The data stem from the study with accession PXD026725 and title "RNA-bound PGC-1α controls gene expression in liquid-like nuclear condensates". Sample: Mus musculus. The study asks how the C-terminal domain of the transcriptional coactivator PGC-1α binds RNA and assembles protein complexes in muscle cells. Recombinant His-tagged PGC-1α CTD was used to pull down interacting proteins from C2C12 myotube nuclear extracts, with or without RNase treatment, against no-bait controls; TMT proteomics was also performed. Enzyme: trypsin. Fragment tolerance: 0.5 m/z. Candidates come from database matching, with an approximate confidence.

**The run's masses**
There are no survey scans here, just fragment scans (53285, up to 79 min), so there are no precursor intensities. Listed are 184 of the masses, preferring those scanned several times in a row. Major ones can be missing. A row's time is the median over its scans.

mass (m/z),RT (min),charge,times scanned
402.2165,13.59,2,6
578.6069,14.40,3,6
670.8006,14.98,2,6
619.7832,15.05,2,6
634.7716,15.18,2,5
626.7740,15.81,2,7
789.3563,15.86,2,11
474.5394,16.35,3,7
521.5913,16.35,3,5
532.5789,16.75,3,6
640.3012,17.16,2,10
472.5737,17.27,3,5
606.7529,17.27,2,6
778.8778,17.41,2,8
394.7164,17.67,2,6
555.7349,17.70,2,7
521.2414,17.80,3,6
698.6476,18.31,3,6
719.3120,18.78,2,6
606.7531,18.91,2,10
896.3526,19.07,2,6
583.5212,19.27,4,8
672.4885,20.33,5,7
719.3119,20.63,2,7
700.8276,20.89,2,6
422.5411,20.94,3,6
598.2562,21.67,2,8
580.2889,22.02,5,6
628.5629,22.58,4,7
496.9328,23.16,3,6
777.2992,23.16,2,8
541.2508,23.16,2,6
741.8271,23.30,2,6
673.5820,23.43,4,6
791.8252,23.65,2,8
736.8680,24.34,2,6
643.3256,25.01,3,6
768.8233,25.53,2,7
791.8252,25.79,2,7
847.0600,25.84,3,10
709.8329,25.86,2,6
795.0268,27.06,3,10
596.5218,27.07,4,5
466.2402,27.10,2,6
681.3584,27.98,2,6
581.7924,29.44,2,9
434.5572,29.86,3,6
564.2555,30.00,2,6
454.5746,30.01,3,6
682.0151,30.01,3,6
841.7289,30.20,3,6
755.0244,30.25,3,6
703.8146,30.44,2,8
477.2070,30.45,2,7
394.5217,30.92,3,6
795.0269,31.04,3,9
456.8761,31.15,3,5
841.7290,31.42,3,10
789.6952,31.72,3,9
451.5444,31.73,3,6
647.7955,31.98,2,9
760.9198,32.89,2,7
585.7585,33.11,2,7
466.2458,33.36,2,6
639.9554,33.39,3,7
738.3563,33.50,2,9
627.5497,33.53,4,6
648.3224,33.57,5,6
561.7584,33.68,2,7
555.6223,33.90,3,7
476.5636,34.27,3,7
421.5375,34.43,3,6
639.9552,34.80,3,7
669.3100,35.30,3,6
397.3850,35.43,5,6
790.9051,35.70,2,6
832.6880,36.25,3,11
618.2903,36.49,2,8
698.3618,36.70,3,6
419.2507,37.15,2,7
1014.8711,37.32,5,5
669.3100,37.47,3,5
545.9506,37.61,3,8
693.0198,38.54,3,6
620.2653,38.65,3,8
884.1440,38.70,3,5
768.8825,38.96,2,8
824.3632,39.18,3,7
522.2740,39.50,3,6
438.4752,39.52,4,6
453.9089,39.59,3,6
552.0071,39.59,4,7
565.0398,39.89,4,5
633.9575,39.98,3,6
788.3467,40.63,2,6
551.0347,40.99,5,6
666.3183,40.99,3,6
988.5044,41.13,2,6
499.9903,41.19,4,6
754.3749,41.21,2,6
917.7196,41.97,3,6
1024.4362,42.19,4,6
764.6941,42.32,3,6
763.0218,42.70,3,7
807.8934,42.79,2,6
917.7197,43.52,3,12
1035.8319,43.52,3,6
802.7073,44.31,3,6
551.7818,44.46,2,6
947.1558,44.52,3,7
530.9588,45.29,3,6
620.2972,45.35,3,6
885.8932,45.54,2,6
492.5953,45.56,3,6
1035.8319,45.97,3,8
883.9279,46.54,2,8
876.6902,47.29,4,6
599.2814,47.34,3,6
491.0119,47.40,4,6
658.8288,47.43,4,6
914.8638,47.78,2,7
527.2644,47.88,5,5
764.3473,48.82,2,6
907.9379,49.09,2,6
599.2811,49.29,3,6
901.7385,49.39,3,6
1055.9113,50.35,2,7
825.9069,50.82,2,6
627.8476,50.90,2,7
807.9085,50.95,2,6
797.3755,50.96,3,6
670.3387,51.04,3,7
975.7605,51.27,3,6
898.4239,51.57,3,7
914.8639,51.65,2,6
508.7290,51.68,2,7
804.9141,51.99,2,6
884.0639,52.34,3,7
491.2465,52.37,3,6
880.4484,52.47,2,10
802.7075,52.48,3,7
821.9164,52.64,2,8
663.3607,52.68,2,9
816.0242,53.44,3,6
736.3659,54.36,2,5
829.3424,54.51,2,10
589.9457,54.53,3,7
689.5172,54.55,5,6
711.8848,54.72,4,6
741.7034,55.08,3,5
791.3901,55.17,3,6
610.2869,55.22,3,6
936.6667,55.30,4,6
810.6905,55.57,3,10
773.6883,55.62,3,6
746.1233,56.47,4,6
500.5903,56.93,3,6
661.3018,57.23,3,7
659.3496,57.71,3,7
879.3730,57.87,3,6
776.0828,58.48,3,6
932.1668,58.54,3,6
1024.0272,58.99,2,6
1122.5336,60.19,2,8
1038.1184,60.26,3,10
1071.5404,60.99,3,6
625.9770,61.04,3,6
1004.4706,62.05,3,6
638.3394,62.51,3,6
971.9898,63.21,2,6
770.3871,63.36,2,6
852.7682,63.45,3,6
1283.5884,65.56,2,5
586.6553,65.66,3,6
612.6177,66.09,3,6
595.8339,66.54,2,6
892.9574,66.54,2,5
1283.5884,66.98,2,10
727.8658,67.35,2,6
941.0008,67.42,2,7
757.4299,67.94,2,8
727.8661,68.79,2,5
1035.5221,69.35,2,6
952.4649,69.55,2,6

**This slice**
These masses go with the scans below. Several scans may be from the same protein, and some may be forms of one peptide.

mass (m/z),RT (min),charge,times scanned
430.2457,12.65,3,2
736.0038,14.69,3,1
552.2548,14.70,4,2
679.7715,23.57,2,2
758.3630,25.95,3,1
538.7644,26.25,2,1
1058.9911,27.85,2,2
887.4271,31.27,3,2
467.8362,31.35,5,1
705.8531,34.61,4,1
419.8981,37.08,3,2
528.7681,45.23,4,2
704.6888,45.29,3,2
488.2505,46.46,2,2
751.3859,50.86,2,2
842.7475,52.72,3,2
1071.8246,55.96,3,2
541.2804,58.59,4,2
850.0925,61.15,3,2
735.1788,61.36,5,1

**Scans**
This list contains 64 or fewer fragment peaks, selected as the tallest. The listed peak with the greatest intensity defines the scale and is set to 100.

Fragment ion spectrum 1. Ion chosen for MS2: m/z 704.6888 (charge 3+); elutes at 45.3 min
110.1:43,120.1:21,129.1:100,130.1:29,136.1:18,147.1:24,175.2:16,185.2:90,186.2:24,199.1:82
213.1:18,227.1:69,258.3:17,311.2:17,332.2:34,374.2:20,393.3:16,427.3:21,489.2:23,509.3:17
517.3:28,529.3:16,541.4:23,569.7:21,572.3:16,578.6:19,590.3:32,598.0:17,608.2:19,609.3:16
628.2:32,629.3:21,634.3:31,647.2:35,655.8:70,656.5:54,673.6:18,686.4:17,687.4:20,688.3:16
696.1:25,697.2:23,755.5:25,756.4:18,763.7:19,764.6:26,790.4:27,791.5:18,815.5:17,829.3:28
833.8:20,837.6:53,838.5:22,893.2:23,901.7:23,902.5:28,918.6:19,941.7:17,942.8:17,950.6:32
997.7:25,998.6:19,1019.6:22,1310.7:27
Putative peptide: VIPEFDTPGHTQSWGKGQK
Estimated confidence: 0.99
Peak identities: 147.1 = y1+ | 332.2 = y3+ | 517.3 = y5+ | 790.4 = y7+ | 918.6 = y8+ | 1019.6 = y9+ | 1310.7 = y12+ | 655.8 = y12++ | 763.7 = y14++ | 837.6 = y15++ | 950.6 = y17++ | 634.3 = y17+++ | 213.1 = b2+ | 598.0 = b11++ | 129.1 = y1-H2O+ | 185.2 = a2+ | 110.1 = Imm-H | 120.1 = Imm-F

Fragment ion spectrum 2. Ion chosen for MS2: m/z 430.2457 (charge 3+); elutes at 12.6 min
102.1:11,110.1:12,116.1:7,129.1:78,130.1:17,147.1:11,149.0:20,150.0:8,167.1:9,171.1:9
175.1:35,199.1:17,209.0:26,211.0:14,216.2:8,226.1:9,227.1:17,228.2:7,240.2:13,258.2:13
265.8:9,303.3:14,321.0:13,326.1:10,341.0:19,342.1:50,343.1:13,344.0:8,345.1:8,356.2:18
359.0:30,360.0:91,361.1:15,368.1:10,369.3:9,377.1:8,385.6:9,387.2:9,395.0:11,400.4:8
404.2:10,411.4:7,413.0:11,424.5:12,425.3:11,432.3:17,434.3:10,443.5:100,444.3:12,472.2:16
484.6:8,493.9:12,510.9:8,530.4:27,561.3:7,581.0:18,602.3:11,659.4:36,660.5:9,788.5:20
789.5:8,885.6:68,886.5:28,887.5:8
Putative peptide: QSVSNLEKKQK
Estimated confidence: 0.98
Peak identities: 147.1 = y1+ | 387.2 = y6++ | 581.0 = y10++ | 216.2 = b2+ | 443.5 = b8++ | 129.1 = y1-H2O+ | 199.1 = b2-NH3+ | 424.5 = precursor-H2O+++

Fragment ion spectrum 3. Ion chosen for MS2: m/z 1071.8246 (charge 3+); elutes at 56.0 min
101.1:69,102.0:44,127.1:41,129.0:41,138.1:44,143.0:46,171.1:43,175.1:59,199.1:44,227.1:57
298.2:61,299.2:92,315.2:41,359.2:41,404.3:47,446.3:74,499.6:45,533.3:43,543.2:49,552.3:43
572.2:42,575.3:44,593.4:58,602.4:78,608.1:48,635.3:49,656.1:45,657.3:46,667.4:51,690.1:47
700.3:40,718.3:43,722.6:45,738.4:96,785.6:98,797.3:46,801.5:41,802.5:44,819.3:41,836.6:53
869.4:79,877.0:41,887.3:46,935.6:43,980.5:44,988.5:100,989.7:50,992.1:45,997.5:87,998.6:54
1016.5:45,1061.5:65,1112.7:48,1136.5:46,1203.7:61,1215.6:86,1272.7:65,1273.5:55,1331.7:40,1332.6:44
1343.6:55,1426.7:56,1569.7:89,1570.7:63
Putative peptide: VAQAFREGENTQIAEPEAC[Carbamidomethyl]DQMYESLAR
Estimated confidence: 0.99
Peak identities: 175.1 = y1+ | 359.2 = y3+ | 446.3 = y4+ | 575.3 = y5+ | 738.4 = y6+ | 869.4 = y7+ | 997.5 = y8+ | 1272.7 = y10+ | 1343.6 = y11+ | 1569.7 = y13+ | 171.1 = b2+ | 299.2 = b3+ | 802.5 = b7+ | 988.5 = b9+ | 1203.7 = b11+ | 602.4 = b11++ | 1331.7 = b12+ | 1426.7 = b13-H2O+ | 143.0 = a2+ | 998.6 = y8+ iso1 | 1273.5 = y10+ iso1 | 1570.7 = y13+ iso1

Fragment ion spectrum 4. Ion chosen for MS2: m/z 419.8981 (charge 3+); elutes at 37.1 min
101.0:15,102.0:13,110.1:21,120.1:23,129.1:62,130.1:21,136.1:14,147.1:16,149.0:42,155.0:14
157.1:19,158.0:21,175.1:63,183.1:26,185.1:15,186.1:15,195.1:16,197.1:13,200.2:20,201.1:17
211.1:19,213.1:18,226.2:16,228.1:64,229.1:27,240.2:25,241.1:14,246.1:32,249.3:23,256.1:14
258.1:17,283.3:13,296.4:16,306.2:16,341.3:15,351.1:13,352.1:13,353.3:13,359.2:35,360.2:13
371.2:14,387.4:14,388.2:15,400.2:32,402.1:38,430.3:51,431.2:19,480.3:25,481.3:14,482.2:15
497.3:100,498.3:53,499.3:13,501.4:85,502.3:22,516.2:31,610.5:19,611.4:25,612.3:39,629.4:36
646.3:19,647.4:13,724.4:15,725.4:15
Putative peptide: KEEELQAALAR
Estimated confidence: 0.99
Peak identities: 175.1 = y1+ | 246.1 = y2+ | 359.2 = y3+ | 430.3 = y4+ | 501.4 = y5+ | 629.4 = y6+ | 258.1 = b2+ | 516.2 = b4+ | 228.1 = y2-H2O+ | 341.3 = y3-H2O+ | 431.2 = y4+ iso1 | 502.3 = y5+ iso1

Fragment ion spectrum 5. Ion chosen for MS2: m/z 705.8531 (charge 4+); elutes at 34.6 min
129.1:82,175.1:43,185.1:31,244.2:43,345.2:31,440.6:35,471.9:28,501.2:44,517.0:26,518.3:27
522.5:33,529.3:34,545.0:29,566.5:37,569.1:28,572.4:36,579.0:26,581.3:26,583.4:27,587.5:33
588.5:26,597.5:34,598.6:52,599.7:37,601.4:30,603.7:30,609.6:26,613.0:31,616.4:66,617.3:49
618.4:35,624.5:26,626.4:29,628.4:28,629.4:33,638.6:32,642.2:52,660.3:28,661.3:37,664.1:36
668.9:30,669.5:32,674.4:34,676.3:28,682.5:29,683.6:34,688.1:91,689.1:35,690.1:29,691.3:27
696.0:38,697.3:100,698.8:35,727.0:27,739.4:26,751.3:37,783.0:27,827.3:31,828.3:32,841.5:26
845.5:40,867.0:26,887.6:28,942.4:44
Putative peptide: KKVPYLASSPSTSDGGTDSPGTASPSPTK
Estimated confidence: 0.90
Peak identities: 345.2 = y3+ | 529.3 = y5+ | 845.5 = y9+ | 942.4 = y10+ | 471.9 = y10++ | 887.6 = b8+ | 129.1 = y1-H2O+ or b2++ | 616.4 = y6+ or b5+

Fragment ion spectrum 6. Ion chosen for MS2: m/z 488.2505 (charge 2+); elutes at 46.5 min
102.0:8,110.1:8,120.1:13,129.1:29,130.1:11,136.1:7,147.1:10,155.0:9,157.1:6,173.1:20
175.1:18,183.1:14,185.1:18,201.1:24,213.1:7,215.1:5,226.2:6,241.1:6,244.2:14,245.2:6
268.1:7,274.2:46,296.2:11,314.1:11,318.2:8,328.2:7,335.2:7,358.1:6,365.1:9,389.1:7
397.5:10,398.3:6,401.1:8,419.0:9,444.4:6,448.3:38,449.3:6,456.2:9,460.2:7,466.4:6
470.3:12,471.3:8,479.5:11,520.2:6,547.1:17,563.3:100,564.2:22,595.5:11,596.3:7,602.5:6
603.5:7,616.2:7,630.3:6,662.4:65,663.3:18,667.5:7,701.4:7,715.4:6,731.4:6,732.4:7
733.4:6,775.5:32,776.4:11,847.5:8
Putative peptide: EALVDLC[Carbamidomethyl]R
Estimated confidence: 0.99
Peak identities: 175.1 = y1+ | 335.2 = y2+ | 448.3 = y3+ | 563.3 = y4+ | 662.4 = y5+ | 775.5 = y6+ | 201.1 = b2+ | 314.1 = b3+ | 157.1 = y1-H2O+ | 318.2 = y2-NH3+ | 183.1 = b2-H2O+ | 296.2 = b3-H2O+ | 102.0 = a1+ | 173.1 = a2+ | 479.5 = precursor-H2O++ | 449.3 = y3+ iso1 | 564.2 = y4+ iso1 | 663.3 = y5+ iso1 | 776.4 = y6+ iso1

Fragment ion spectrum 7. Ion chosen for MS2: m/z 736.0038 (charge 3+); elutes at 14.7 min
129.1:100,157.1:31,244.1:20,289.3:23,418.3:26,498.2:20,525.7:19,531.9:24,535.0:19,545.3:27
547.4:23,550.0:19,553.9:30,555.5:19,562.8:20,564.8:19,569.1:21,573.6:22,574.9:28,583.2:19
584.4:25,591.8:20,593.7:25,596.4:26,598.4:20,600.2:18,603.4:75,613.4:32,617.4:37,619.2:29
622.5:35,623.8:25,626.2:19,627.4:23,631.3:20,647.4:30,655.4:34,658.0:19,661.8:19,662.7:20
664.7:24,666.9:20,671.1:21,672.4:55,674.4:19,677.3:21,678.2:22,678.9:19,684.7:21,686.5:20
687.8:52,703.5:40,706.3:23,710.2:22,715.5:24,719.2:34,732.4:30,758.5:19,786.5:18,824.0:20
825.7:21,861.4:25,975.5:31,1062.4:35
Putative peptide: GVSGQKDGGQTESNEEGKENR
Estimated confidence: 0.99
Peak identities: 289.3 = y2+ | 418.3 = y3+ | 603.4 = y5+ | 732.4 = y6+ | 861.4 = y7+ | 975.5 = y8+ | 1062.4 = y9+ | 531.9 = y9++ | 596.4 = y10++ | 825.7 = y15++ | 157.1 = b2+ | 244.1 = b3+ | 672.4 = b7+ | 786.5 = b9+ | 129.1 = a2+ | 655.4 = y18+++ or b7-NH3+

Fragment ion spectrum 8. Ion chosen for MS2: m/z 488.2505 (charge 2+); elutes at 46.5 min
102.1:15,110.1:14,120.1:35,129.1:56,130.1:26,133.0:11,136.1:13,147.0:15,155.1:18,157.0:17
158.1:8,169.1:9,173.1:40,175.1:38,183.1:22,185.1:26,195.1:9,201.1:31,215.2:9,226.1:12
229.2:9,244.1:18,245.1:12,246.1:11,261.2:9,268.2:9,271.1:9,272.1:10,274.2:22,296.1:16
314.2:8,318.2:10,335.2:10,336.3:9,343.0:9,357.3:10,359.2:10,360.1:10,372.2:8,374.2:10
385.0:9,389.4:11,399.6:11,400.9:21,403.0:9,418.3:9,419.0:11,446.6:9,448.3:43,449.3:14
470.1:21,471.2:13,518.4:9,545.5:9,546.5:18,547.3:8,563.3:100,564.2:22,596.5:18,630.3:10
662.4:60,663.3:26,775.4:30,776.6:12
Same precursor as scan 6 and at about the same time. The peaks in common include that scan's b2+, b3+, y1+, y2+, y3+, y4+, y5+ and y6+.
Putative peptide: EALVDLC[Carbamidomethyl]R
Estimated confidence: 0.99
Peak identities: 175.1 = y1+ | 335.2 = y2+ | 448.3 = y3+ | 563.3 = y4+ | 662.4 = y5+ | 775.4 = y6+ | 201.1 = b2+ | 314.2 = b3+ | 183.1 = b2-H2O+ | 296.1 = b3-H2O+ | 102.1 = a1+ | 173.1 = a2+ | 449.3 = y3+ iso1 | 564.2 = y4+ iso1 | 663.3 = y5+ iso1 | 776.6 = y6+ iso1

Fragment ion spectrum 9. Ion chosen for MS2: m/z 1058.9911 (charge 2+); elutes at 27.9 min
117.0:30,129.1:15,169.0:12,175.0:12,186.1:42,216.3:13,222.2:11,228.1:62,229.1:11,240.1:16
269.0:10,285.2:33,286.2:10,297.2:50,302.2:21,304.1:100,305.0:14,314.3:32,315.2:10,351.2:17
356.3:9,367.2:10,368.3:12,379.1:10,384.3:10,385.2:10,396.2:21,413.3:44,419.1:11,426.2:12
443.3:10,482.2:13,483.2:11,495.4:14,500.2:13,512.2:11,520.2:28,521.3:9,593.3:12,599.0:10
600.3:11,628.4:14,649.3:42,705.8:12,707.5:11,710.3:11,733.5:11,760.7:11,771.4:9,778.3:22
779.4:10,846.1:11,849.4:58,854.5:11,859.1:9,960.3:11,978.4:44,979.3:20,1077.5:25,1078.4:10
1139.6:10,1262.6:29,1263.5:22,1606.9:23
Putative peptide: VQGQVSQQGQVEAEETDER
Estimated confidence: 0.99
Peak identities: 175.0 = y1+ | 304.1 = y2+ | 419.1 = y3+ | 520.2 = y4+ | 649.3 = y5+ | 778.3 = y6+ | 849.4 = y7+ | 978.4 = y8+ | 1077.5 = y9+ | 1262.6 = y11+ | 228.1 = b2+ | 285.2 = b3+ | 413.3 = b4+ | 512.2 = b5+ | 1139.6 = b11+ | 396.2 = b4-NH3+ | 710.3 = b7-NH3+ | 385.2 = a4+ | 521.3 = y4+ iso1 | 779.4 = y6+ iso1 | 979.3 = y8+ iso1 | 1078.4 = y9+ iso1 | 1263.5 = y11+ iso1

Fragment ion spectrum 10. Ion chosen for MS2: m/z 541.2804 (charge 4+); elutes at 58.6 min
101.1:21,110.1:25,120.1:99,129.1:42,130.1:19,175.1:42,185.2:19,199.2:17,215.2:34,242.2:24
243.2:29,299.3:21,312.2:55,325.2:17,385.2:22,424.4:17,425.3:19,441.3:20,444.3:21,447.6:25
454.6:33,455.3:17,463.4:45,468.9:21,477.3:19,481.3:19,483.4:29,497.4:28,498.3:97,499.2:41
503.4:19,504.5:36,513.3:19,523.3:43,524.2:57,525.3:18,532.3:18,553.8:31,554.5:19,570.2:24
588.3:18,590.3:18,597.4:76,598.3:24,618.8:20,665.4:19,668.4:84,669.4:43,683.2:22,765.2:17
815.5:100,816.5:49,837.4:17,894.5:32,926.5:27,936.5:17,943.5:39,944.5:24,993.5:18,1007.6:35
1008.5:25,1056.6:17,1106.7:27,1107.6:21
Putative peptide: IEESHSPGVAVIQFAVGEHR
Estimated confidence: 0.99
Peak identities: 175.1 = y1+ | 312.2 = y2+ | 441.3 = y3+ | 498.3 = y4+ | 597.4 = y5+ | 668.4 = y6+ | 815.5 = y7+ | 943.5 = y8+ | 1056.6 = y9+ | 523.3 = y15+++ | 243.2 = b2+ | 837.4 = b8+ | 936.5 = b9+ | 468.9 = b9++ | 1007.6 = b10+ | 504.5 = b10++ | 1106.7 = b11+ | 553.8 = b11++ | 215.2 = a2+ | 665.4 = b13-H2O++ or b6-H2O+ | 110.1 = Imm-H | 120.1 = Imm-F | 499.2 = y4+ iso1 | 598.3 = y5+ iso1 | 669.4 = y6+ iso1 | 816.5 = y7+ iso1 | 944.5 = y8+ iso1 | 1008.5 = b10+ iso1 | 1107.6 = b11+ iso1

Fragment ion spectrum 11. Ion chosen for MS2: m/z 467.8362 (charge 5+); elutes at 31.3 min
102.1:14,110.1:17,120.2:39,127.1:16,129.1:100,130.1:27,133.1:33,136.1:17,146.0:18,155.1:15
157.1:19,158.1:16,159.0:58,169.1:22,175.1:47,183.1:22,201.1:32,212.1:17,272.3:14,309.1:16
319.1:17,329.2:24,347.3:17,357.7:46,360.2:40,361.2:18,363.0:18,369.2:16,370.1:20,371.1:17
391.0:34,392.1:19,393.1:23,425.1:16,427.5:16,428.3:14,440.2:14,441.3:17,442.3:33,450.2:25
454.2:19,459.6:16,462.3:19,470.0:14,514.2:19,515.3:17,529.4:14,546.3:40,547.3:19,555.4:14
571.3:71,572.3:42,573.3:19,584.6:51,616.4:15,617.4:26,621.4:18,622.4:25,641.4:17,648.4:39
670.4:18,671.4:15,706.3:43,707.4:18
Putative peptide: unknown

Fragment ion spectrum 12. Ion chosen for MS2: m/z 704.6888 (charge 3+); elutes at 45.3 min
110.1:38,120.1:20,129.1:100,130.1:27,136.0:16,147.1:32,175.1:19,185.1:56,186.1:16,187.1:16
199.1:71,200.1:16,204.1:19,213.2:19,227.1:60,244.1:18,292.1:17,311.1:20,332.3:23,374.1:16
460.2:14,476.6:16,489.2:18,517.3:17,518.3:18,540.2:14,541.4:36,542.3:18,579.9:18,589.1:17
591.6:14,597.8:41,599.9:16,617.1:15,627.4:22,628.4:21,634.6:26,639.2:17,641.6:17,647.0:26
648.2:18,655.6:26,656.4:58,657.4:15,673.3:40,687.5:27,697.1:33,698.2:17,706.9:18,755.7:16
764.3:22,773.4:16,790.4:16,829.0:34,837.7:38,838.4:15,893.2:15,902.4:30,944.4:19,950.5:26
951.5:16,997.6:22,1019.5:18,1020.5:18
Same precursor as scan 1 and at about the same time. The peaks in common include that scan's b11++, y1+, y3+, y5+, y7+, y9+, y15++ and y17++.
Putative peptide: VIPEFDTPGHTQSWGKGQK
Estimated confidence: 0.99
Peak identities: 147.1 = y1+ | 332.3 = y3+ | 460.2 = y4+ | 517.3 = y5+ | 790.4 = y7+ | 1019.5 = y9+ | 764.3 = y14++ | 837.7 = y15++ | 950.5 = y17++ | 213.2 = b2+ | 597.8 = b11++ | 129.1 = y1-H2O+ | 773.4 = y7-NH3+ | 292.1 = b3-H2O+ | 185.1 = a2+ | 110.1 = Imm-H | 120.1 = Imm-F

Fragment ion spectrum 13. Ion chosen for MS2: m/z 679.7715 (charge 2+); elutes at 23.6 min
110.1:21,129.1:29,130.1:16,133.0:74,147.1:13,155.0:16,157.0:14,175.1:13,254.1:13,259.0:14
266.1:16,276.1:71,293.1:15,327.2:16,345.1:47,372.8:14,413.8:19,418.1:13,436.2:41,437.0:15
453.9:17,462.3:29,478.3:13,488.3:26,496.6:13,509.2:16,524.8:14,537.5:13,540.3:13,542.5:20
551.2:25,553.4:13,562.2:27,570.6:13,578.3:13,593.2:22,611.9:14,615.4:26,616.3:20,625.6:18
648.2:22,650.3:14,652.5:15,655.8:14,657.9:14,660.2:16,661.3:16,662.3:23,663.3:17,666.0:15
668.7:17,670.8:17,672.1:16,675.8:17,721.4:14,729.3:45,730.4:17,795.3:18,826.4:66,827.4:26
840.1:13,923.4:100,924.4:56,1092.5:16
Putative peptide: DC[Carbamidomethyl]C[Carbamidomethyl]PPGPSPDEK
Estimated confidence: 0.98
Peak identities: 147.1 = y1+ | 488.3 = y4+ | 729.3 = y7+ | 826.4 = y8+ | 413.8 = y8++ | 923.4 = y9+ | 462.3 = y9++ | 436.2 = b3+ | 129.1 = y1-H2O+ | 418.1 = b3-H2O+ | 276.1 = b2+ or y2+ | 670.8 = precursor-H2O++ | 437.0 = b3+ iso1 | 730.4 = y7+ iso1 | 827.4 = y8+ iso1 | 924.4 = y9+ iso1

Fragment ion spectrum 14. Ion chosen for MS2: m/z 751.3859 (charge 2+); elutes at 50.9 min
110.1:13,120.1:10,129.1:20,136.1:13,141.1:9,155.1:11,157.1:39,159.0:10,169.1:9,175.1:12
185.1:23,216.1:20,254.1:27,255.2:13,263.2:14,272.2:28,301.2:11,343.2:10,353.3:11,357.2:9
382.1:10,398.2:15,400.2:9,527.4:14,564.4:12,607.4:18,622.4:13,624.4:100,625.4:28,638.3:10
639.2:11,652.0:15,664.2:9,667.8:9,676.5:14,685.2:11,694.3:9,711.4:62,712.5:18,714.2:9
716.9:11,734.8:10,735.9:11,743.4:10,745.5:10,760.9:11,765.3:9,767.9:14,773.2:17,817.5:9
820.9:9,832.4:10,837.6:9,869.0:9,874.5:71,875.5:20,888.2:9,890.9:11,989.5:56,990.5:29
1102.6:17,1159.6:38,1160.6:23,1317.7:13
Putative peptide: ALSAGLDYSPPSAPR
Estimated confidence: 0.99
Peak identities: 175.1 = y1+ | 527.4 = y5+ | 624.4 = y6+ | 711.4 = y7+ | 874.5 = y8+ | 989.5 = y9+ | 1102.6 = y10+ | 1159.6 = y11+ | 1317.7 = y13+ | 185.1 = b2+ | 400.2 = b5+ | 607.4 = y6-NH3+ | 694.3 = y7-NH3+ | 157.1 = a2+ or y1-H2O+ | 254.1 = b3-H2O+ or y2-H2O+ | 272.2 = b3+ or y2+ | 343.2 = y3+ or b4+ | 136.1 = Imm-Y | 625.4 = y6+ iso1 | 712.5 = y7+ iso1 | 875.5 = y8+ iso1 | 990.5 = y9+ iso1 | 1160.6 = y11+ iso1

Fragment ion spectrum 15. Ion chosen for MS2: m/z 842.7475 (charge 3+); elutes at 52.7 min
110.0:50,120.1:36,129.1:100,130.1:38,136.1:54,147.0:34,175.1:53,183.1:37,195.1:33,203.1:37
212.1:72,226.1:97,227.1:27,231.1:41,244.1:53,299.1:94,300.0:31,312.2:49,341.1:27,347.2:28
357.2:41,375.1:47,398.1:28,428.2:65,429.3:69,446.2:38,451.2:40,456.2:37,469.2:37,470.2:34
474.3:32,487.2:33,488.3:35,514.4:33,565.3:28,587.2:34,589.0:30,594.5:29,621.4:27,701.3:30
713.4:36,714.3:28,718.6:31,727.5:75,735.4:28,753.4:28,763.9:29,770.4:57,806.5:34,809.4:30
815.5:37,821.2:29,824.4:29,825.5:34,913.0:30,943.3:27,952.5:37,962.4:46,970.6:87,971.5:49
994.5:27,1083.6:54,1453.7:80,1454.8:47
Putative peptide: GSVMVLPNSSTPSADLEAQQTTHR
Estimated confidence: 0.99
Peak identities: 175.1 = y1+ | 312.2 = y2+ | 514.4 = y4+ | 770.4 = y6+ | 1083.6 = y9+ | 1453.7 = y13+ | 727.5 = y13++ | 821.2 = y15++ | 244.1 = b3+ | 375.1 = b4+ | 474.3 = b5+ | 587.2 = b6+ | 943.3 = b19++ | 753.4 = y6-NH3+ | 824.4 = y7-NH3+ | 713.4 = b15-H2O++ | 347.2 = a4+ | 970.6 = y8+ or y18++ | 110.0 = Imm-H | 1454.8 = y13+ iso1

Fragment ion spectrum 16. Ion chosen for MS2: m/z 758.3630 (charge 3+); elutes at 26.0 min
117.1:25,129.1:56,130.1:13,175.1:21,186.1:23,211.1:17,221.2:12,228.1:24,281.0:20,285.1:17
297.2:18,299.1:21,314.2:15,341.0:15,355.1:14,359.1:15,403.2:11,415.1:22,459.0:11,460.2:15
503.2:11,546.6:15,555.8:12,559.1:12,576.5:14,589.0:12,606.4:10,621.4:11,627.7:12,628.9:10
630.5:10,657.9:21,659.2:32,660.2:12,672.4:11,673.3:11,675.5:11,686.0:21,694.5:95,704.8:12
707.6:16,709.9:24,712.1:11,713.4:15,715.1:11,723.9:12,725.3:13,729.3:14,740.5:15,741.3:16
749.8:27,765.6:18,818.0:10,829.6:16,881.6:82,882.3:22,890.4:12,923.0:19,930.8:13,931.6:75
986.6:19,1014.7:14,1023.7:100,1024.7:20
Compared with scan 9, this peptide measures about 156.10 Da heavier. Recurring here: scan 9's b2+, b3+ and y1+. Shifted by that mass: scan 9's y2+ to 460.2 (y3+ here).
Putative peptide: VQGQVSQQGQVEAEETDERR
Estimated confidence: 0.90
Peak identities: 175.1 = y1+ | 460.2 = y3+ | 709.9 = y12++ | 881.6 = y15++ | 1023.7 = y18++ | 228.1 = b2+ | 285.1 = b3+ | 314.2 = y2-NH3+ | 211.1 = b2-NH3+

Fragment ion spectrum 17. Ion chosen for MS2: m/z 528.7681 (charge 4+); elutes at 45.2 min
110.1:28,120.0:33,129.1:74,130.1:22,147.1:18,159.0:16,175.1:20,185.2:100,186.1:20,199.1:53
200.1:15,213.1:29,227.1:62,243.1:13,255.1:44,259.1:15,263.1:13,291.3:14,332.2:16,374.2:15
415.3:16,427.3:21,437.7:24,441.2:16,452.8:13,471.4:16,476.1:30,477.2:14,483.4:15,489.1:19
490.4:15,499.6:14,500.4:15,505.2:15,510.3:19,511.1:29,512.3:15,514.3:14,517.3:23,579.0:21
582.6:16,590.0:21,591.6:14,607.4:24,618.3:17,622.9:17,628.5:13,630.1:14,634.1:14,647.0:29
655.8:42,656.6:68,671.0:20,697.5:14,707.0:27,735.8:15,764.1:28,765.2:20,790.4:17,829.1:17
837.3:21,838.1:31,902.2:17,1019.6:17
The same neutral mass as scan 1, in a different charge state and at about the same time. Recurring here: scan 1's y1+, y3+, y5+, y7+, y9+, y12++, y14++ and y15++.
Putative peptide: VIPEFDTPGHTQSWGKGQK
Estimated confidence: 0.99
Peak identities: 147.1 = y1+ | 332.2 = y3+ | 517.3 = y5+ | 790.4 = y7+ | 1019.6 = y9+ | 510.3 = y9++ | 579.0 = y10++ | 607.4 = y11++ | 655.8 = y12++ | 764.1 = y14++ | 837.3 = y15++ | 902.2 = y16++ | 213.1 = b2+ | 129.1 = y1-H2O+ | 185.2 = a2+ | 110.1 = Imm-H | 120.0 = Imm-F | 159.0 = Imm-W

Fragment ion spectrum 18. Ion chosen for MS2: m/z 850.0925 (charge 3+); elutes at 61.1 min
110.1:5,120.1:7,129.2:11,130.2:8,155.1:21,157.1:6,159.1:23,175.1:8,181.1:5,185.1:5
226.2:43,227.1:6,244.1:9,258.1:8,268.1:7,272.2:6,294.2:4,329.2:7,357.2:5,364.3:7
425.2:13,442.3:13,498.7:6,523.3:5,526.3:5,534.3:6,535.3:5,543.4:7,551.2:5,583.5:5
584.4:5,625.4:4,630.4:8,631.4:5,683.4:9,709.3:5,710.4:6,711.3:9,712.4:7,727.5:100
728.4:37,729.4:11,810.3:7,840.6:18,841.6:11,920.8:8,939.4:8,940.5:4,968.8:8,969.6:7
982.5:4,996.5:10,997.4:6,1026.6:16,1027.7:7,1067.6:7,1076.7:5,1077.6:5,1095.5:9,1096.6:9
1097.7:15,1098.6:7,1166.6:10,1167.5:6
Putative peptide: ATALPSDNHC[Carbamidomethyl]VEGVAWLPSTPGIR
Estimated confidence: 0.99
Peak identities: 175.1 = y1+ | 442.3 = y4+ | 543.4 = y5+ | 272.2 = y5++ | 630.4 = y6+ | 727.5 = y7+ | 364.3 = y7++ | 840.6 = y8+ | 1026.6 = y9+ | 1097.7 = y10+ | 244.1 = b3+ | 357.2 = b4+ | 1067.6 = b10+ | 534.3 = b10++ | 1166.6 = b11+ | 425.2 = y4-NH3+ | 526.3 = y5-NH3+ | 710.4 = y7-NH3+ | 155.1 = b2-H2O+ | 226.2 = b3-H2O+ | 523.3 = b6-H2O+ | 110.1 = Imm-H | 159.1 = Imm-W | 728.4 = y7+ iso1 | 841.6 = y8+ iso1 | 1027.7 = y9+ iso1 | 1098.6 = y10+ iso1 | 1167.5 = b11+ iso1

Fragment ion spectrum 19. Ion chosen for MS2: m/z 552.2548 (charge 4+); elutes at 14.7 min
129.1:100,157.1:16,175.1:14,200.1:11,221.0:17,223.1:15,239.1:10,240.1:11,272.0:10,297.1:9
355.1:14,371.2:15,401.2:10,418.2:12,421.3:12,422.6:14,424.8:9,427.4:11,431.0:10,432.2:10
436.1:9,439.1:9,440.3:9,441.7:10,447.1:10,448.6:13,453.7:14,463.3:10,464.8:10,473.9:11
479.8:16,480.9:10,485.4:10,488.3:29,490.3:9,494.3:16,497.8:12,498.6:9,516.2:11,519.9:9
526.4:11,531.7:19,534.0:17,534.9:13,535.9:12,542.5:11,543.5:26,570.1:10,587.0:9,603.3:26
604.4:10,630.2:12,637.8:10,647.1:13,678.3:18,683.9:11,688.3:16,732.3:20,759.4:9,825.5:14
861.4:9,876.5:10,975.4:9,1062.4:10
The same neutral mass as scan 7, in a different charge state and at about the same time. Shared peaks include scan 7's b2+, y3+, y5+, y6+, y7+, y8+, y9+ and y15++.
Putative peptide: GVSGQKDGGQTESNEEGKENR
Estimated confidence: 0.99
Peak identities: 175.1 = y1+ | 418.2 = y3+ | 603.3 = y5+ | 732.3 = y6+ | 861.4 = y7+ | 975.4 = y8+ | 1062.4 = y9+ | 647.1 = y11++ | 825.5 = y15++ | 157.1 = b2+ | 129.1 = a2+ | 401.2 = y3-NH3+ or a5+ | 604.4 = y5+ iso1

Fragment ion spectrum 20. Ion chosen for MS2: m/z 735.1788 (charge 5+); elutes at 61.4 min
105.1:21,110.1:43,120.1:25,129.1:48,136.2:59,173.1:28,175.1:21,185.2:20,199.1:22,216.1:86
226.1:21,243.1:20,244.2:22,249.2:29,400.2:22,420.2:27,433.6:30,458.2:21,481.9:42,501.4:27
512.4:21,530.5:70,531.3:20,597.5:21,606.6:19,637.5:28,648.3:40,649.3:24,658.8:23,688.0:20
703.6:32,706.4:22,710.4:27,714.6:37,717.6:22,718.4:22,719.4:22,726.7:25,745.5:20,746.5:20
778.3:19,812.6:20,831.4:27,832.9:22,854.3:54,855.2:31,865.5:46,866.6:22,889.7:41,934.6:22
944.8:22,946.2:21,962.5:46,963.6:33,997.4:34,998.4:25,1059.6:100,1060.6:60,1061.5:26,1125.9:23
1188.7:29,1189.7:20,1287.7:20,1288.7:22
Putative peptide: SQLEAYSTLLANMGSLSQAPGHKVEPPPQQHLSR
Estimated confidence: 0.90
Peak identities: 175.1 = y1+ | 512.4 = y4+ | 865.5 = y7+ | 433.6 = y7++ | 962.5 = y8+ | 481.9 = y8++ | 1059.6 = y9+ | 530.5 = y9++ | 1188.7 = y10+ | 1287.7 = y11+ | 854.3 = y15++ | 889.7 = y16++ | 997.4 = y18++ | 1125.9 = y21++ | 216.1 = b2+ | 458.2 = b4+ | 244.2 = y2-H2O+ | 199.1 = b2-NH3+ | 110.1 = Imm-H | 136.2 = Imm-Y | 866.6 = y7+ iso1 | 963.6 = y8+ iso1 | 1189.7 = y10+ iso1

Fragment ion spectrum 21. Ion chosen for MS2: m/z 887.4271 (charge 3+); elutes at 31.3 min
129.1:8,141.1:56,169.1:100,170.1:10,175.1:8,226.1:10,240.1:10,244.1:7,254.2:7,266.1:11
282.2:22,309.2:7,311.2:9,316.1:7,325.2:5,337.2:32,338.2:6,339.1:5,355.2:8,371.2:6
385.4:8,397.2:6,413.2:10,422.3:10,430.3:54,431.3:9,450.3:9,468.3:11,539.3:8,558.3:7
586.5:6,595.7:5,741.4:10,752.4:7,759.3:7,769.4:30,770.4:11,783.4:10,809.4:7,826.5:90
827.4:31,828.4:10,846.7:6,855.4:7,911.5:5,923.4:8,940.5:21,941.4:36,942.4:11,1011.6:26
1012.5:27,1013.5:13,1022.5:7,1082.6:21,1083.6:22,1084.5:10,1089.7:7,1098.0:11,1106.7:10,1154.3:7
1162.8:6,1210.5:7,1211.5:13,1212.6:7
Putative peptide: [Gln->pyro-Glu]-QKPEENKVSSPNSPDPESPKEEPK
Estimated confidence: 0.45
Peak identities: 244.1 = y2+ | 1098.0 = y20++ | 1162.8 = y21++ | 1211.5 = y22++ | 240.1 = b2+ | 337.2 = b3+ | 169.1 = b3++ | 129.1 = y1-H2O+ | 226.1 = y2-H2O+ | 1022.5 = y9-H2O+ | 309.2 = a3+ | 809.4 = a7+ | 1082.6 = a10+

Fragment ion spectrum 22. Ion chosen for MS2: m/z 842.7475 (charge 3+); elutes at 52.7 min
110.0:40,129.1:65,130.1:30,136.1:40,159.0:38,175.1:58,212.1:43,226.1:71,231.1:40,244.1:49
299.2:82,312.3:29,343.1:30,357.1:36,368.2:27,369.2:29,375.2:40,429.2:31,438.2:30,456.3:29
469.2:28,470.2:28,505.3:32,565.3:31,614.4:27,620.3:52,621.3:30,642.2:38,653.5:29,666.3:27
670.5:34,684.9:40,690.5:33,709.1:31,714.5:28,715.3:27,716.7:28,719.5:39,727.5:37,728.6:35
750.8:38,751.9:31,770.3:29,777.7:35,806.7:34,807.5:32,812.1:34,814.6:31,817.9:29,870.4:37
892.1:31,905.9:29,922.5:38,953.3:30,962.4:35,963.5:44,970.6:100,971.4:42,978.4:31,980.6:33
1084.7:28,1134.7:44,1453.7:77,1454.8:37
Same precursor as scan 15 and at about the same time. Shared peaks include scan 15's b3+, b4+, y1+, y2+, y13+ and y13++.
Putative peptide: GSVMVLPNSSTPSADLEAQQTTHR
Estimated confidence: 0.90
Peak identities: 175.1 = y1+ | 312.3 = y2+ | 642.2 = y5+ | 1453.7 = y13+ | 727.5 = y13++ | 777.7 = y14++ | 244.1 = b3+ | 375.2 = b4+ | 817.9 = y23-H2O+++ | 226.1 = b3-H2O+ | 357.1 = b4-H2O+ | 456.3 = b5-H2O+ | 666.3 = b7-H2O+ | 620.3 = b13-H2O++ | 970.6 = y18++ or y8+ | 110.0 = Imm-H | 1454.8 = y13+ iso1

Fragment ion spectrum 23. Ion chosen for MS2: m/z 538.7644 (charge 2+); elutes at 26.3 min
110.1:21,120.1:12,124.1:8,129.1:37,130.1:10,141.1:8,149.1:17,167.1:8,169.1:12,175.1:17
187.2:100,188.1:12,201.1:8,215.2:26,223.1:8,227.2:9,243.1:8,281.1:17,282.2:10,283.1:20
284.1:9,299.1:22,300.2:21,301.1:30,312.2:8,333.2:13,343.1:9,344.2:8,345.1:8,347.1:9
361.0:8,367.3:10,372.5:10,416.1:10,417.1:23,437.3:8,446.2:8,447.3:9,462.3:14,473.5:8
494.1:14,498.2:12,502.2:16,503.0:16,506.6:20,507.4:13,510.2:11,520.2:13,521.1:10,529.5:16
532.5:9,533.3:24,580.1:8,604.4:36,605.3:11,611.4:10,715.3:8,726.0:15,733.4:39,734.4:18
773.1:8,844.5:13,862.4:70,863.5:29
Putative peptide: TLEEAAEASR
Estimated confidence: 0.99
Peak identities: 175.1 = y1+ | 333.2 = y3+ | 462.3 = y4+ | 533.3 = y5+ | 604.4 = y6+ | 733.4 = y7+ | 367.3 = y7++ | 862.4 = y8+ | 215.2 = b2+ | 344.2 = b3+ | 715.3 = y7-H2O+ | 844.5 = y8-H2O+ | 187.2 = a2+ | 605.3 = y6+ iso1 | 734.4 = y7+ iso1 | 863.5 = y8+ iso1

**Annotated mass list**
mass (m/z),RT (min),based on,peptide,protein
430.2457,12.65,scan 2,QSVSNLEKKQK,Myh9
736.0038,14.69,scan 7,GVSGQKDGGQTESNEEGKENR,Ubap2l
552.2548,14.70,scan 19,GVSGQKDGGQTESNEEGKENR,Ubap2l
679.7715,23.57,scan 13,DC[Carbamidomethyl]C[Carbamidomethyl]PPGPSPDEK,Leng1
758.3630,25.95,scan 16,VQGQVSQQGQVEAEETDERR,Leng1
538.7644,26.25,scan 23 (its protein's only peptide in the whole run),TLEEAAEASR,Yju2b (rests on one peptide)
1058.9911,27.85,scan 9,VQGQVSQQGQVEAEETDER,Leng1
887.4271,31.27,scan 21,[Gln->pyro-Glu]-QKPEENKVSSPNSPDPESPKEEPK (only a guess),"Fhdc1, if the peptide is right"
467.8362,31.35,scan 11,unknown,-
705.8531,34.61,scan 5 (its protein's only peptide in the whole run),KKVPYLASSPSTSDGGTDSPGTASPSPTK,Kctd3 (rests on one peptide)
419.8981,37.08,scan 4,KEEELQAALAR,Myh9 (or a close relative)
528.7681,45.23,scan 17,VIPEFDTPGHTQSWGKGQK,Hexb
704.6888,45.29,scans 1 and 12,VIPEFDTPGHTQSWGKGQK,Hexb
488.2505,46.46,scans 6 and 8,EALVDLC[Carbamidomethyl]R,Polg2
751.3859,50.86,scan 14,ALSAGLDYSPPSAPR,Atxn1
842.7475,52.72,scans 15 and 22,GSVMVLPNSSTPSADLEAQQTTHR,Atxn1
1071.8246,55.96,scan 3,VAQAFREGENTQIAEPEAC[Carbamidomethyl]DQMYESLAR,Uqcc2
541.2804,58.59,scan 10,IEESHSPGVAVIQFAVGEHR,Atxn1
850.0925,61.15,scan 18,ATALPSDNHC[Carbamidomethyl]VEGVAWLPSTPGIR,Atxn1
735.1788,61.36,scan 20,SQLEAYSTLLANMGSLSQAPGHKVEPPPQQHLSR,Atxn1

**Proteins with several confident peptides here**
- Scans 2 and 4: 2 peptides of Myosin-9 (Myh9, Q8VDD5). These scans cover residues 1081-1091 and 1434-1444 of its 1960 residues. 1 of the peptides could also come from a close relative.
- Scans 9, 13 and 16: 3 peptides of Leukocyte receptor cluster member 1 homolog (Leng1, Q9DB98). These scans cover residues 139-150 and 218-237 of its 261 residues.
- Scans 10, 14, 15, 18, 20 and 22: 5 peptides of Ataxin-1 (Atxn1, P54254). These scans cover residues 30-53, 79-93, 171-204, 356-379 and 594-613 of its 791 residues.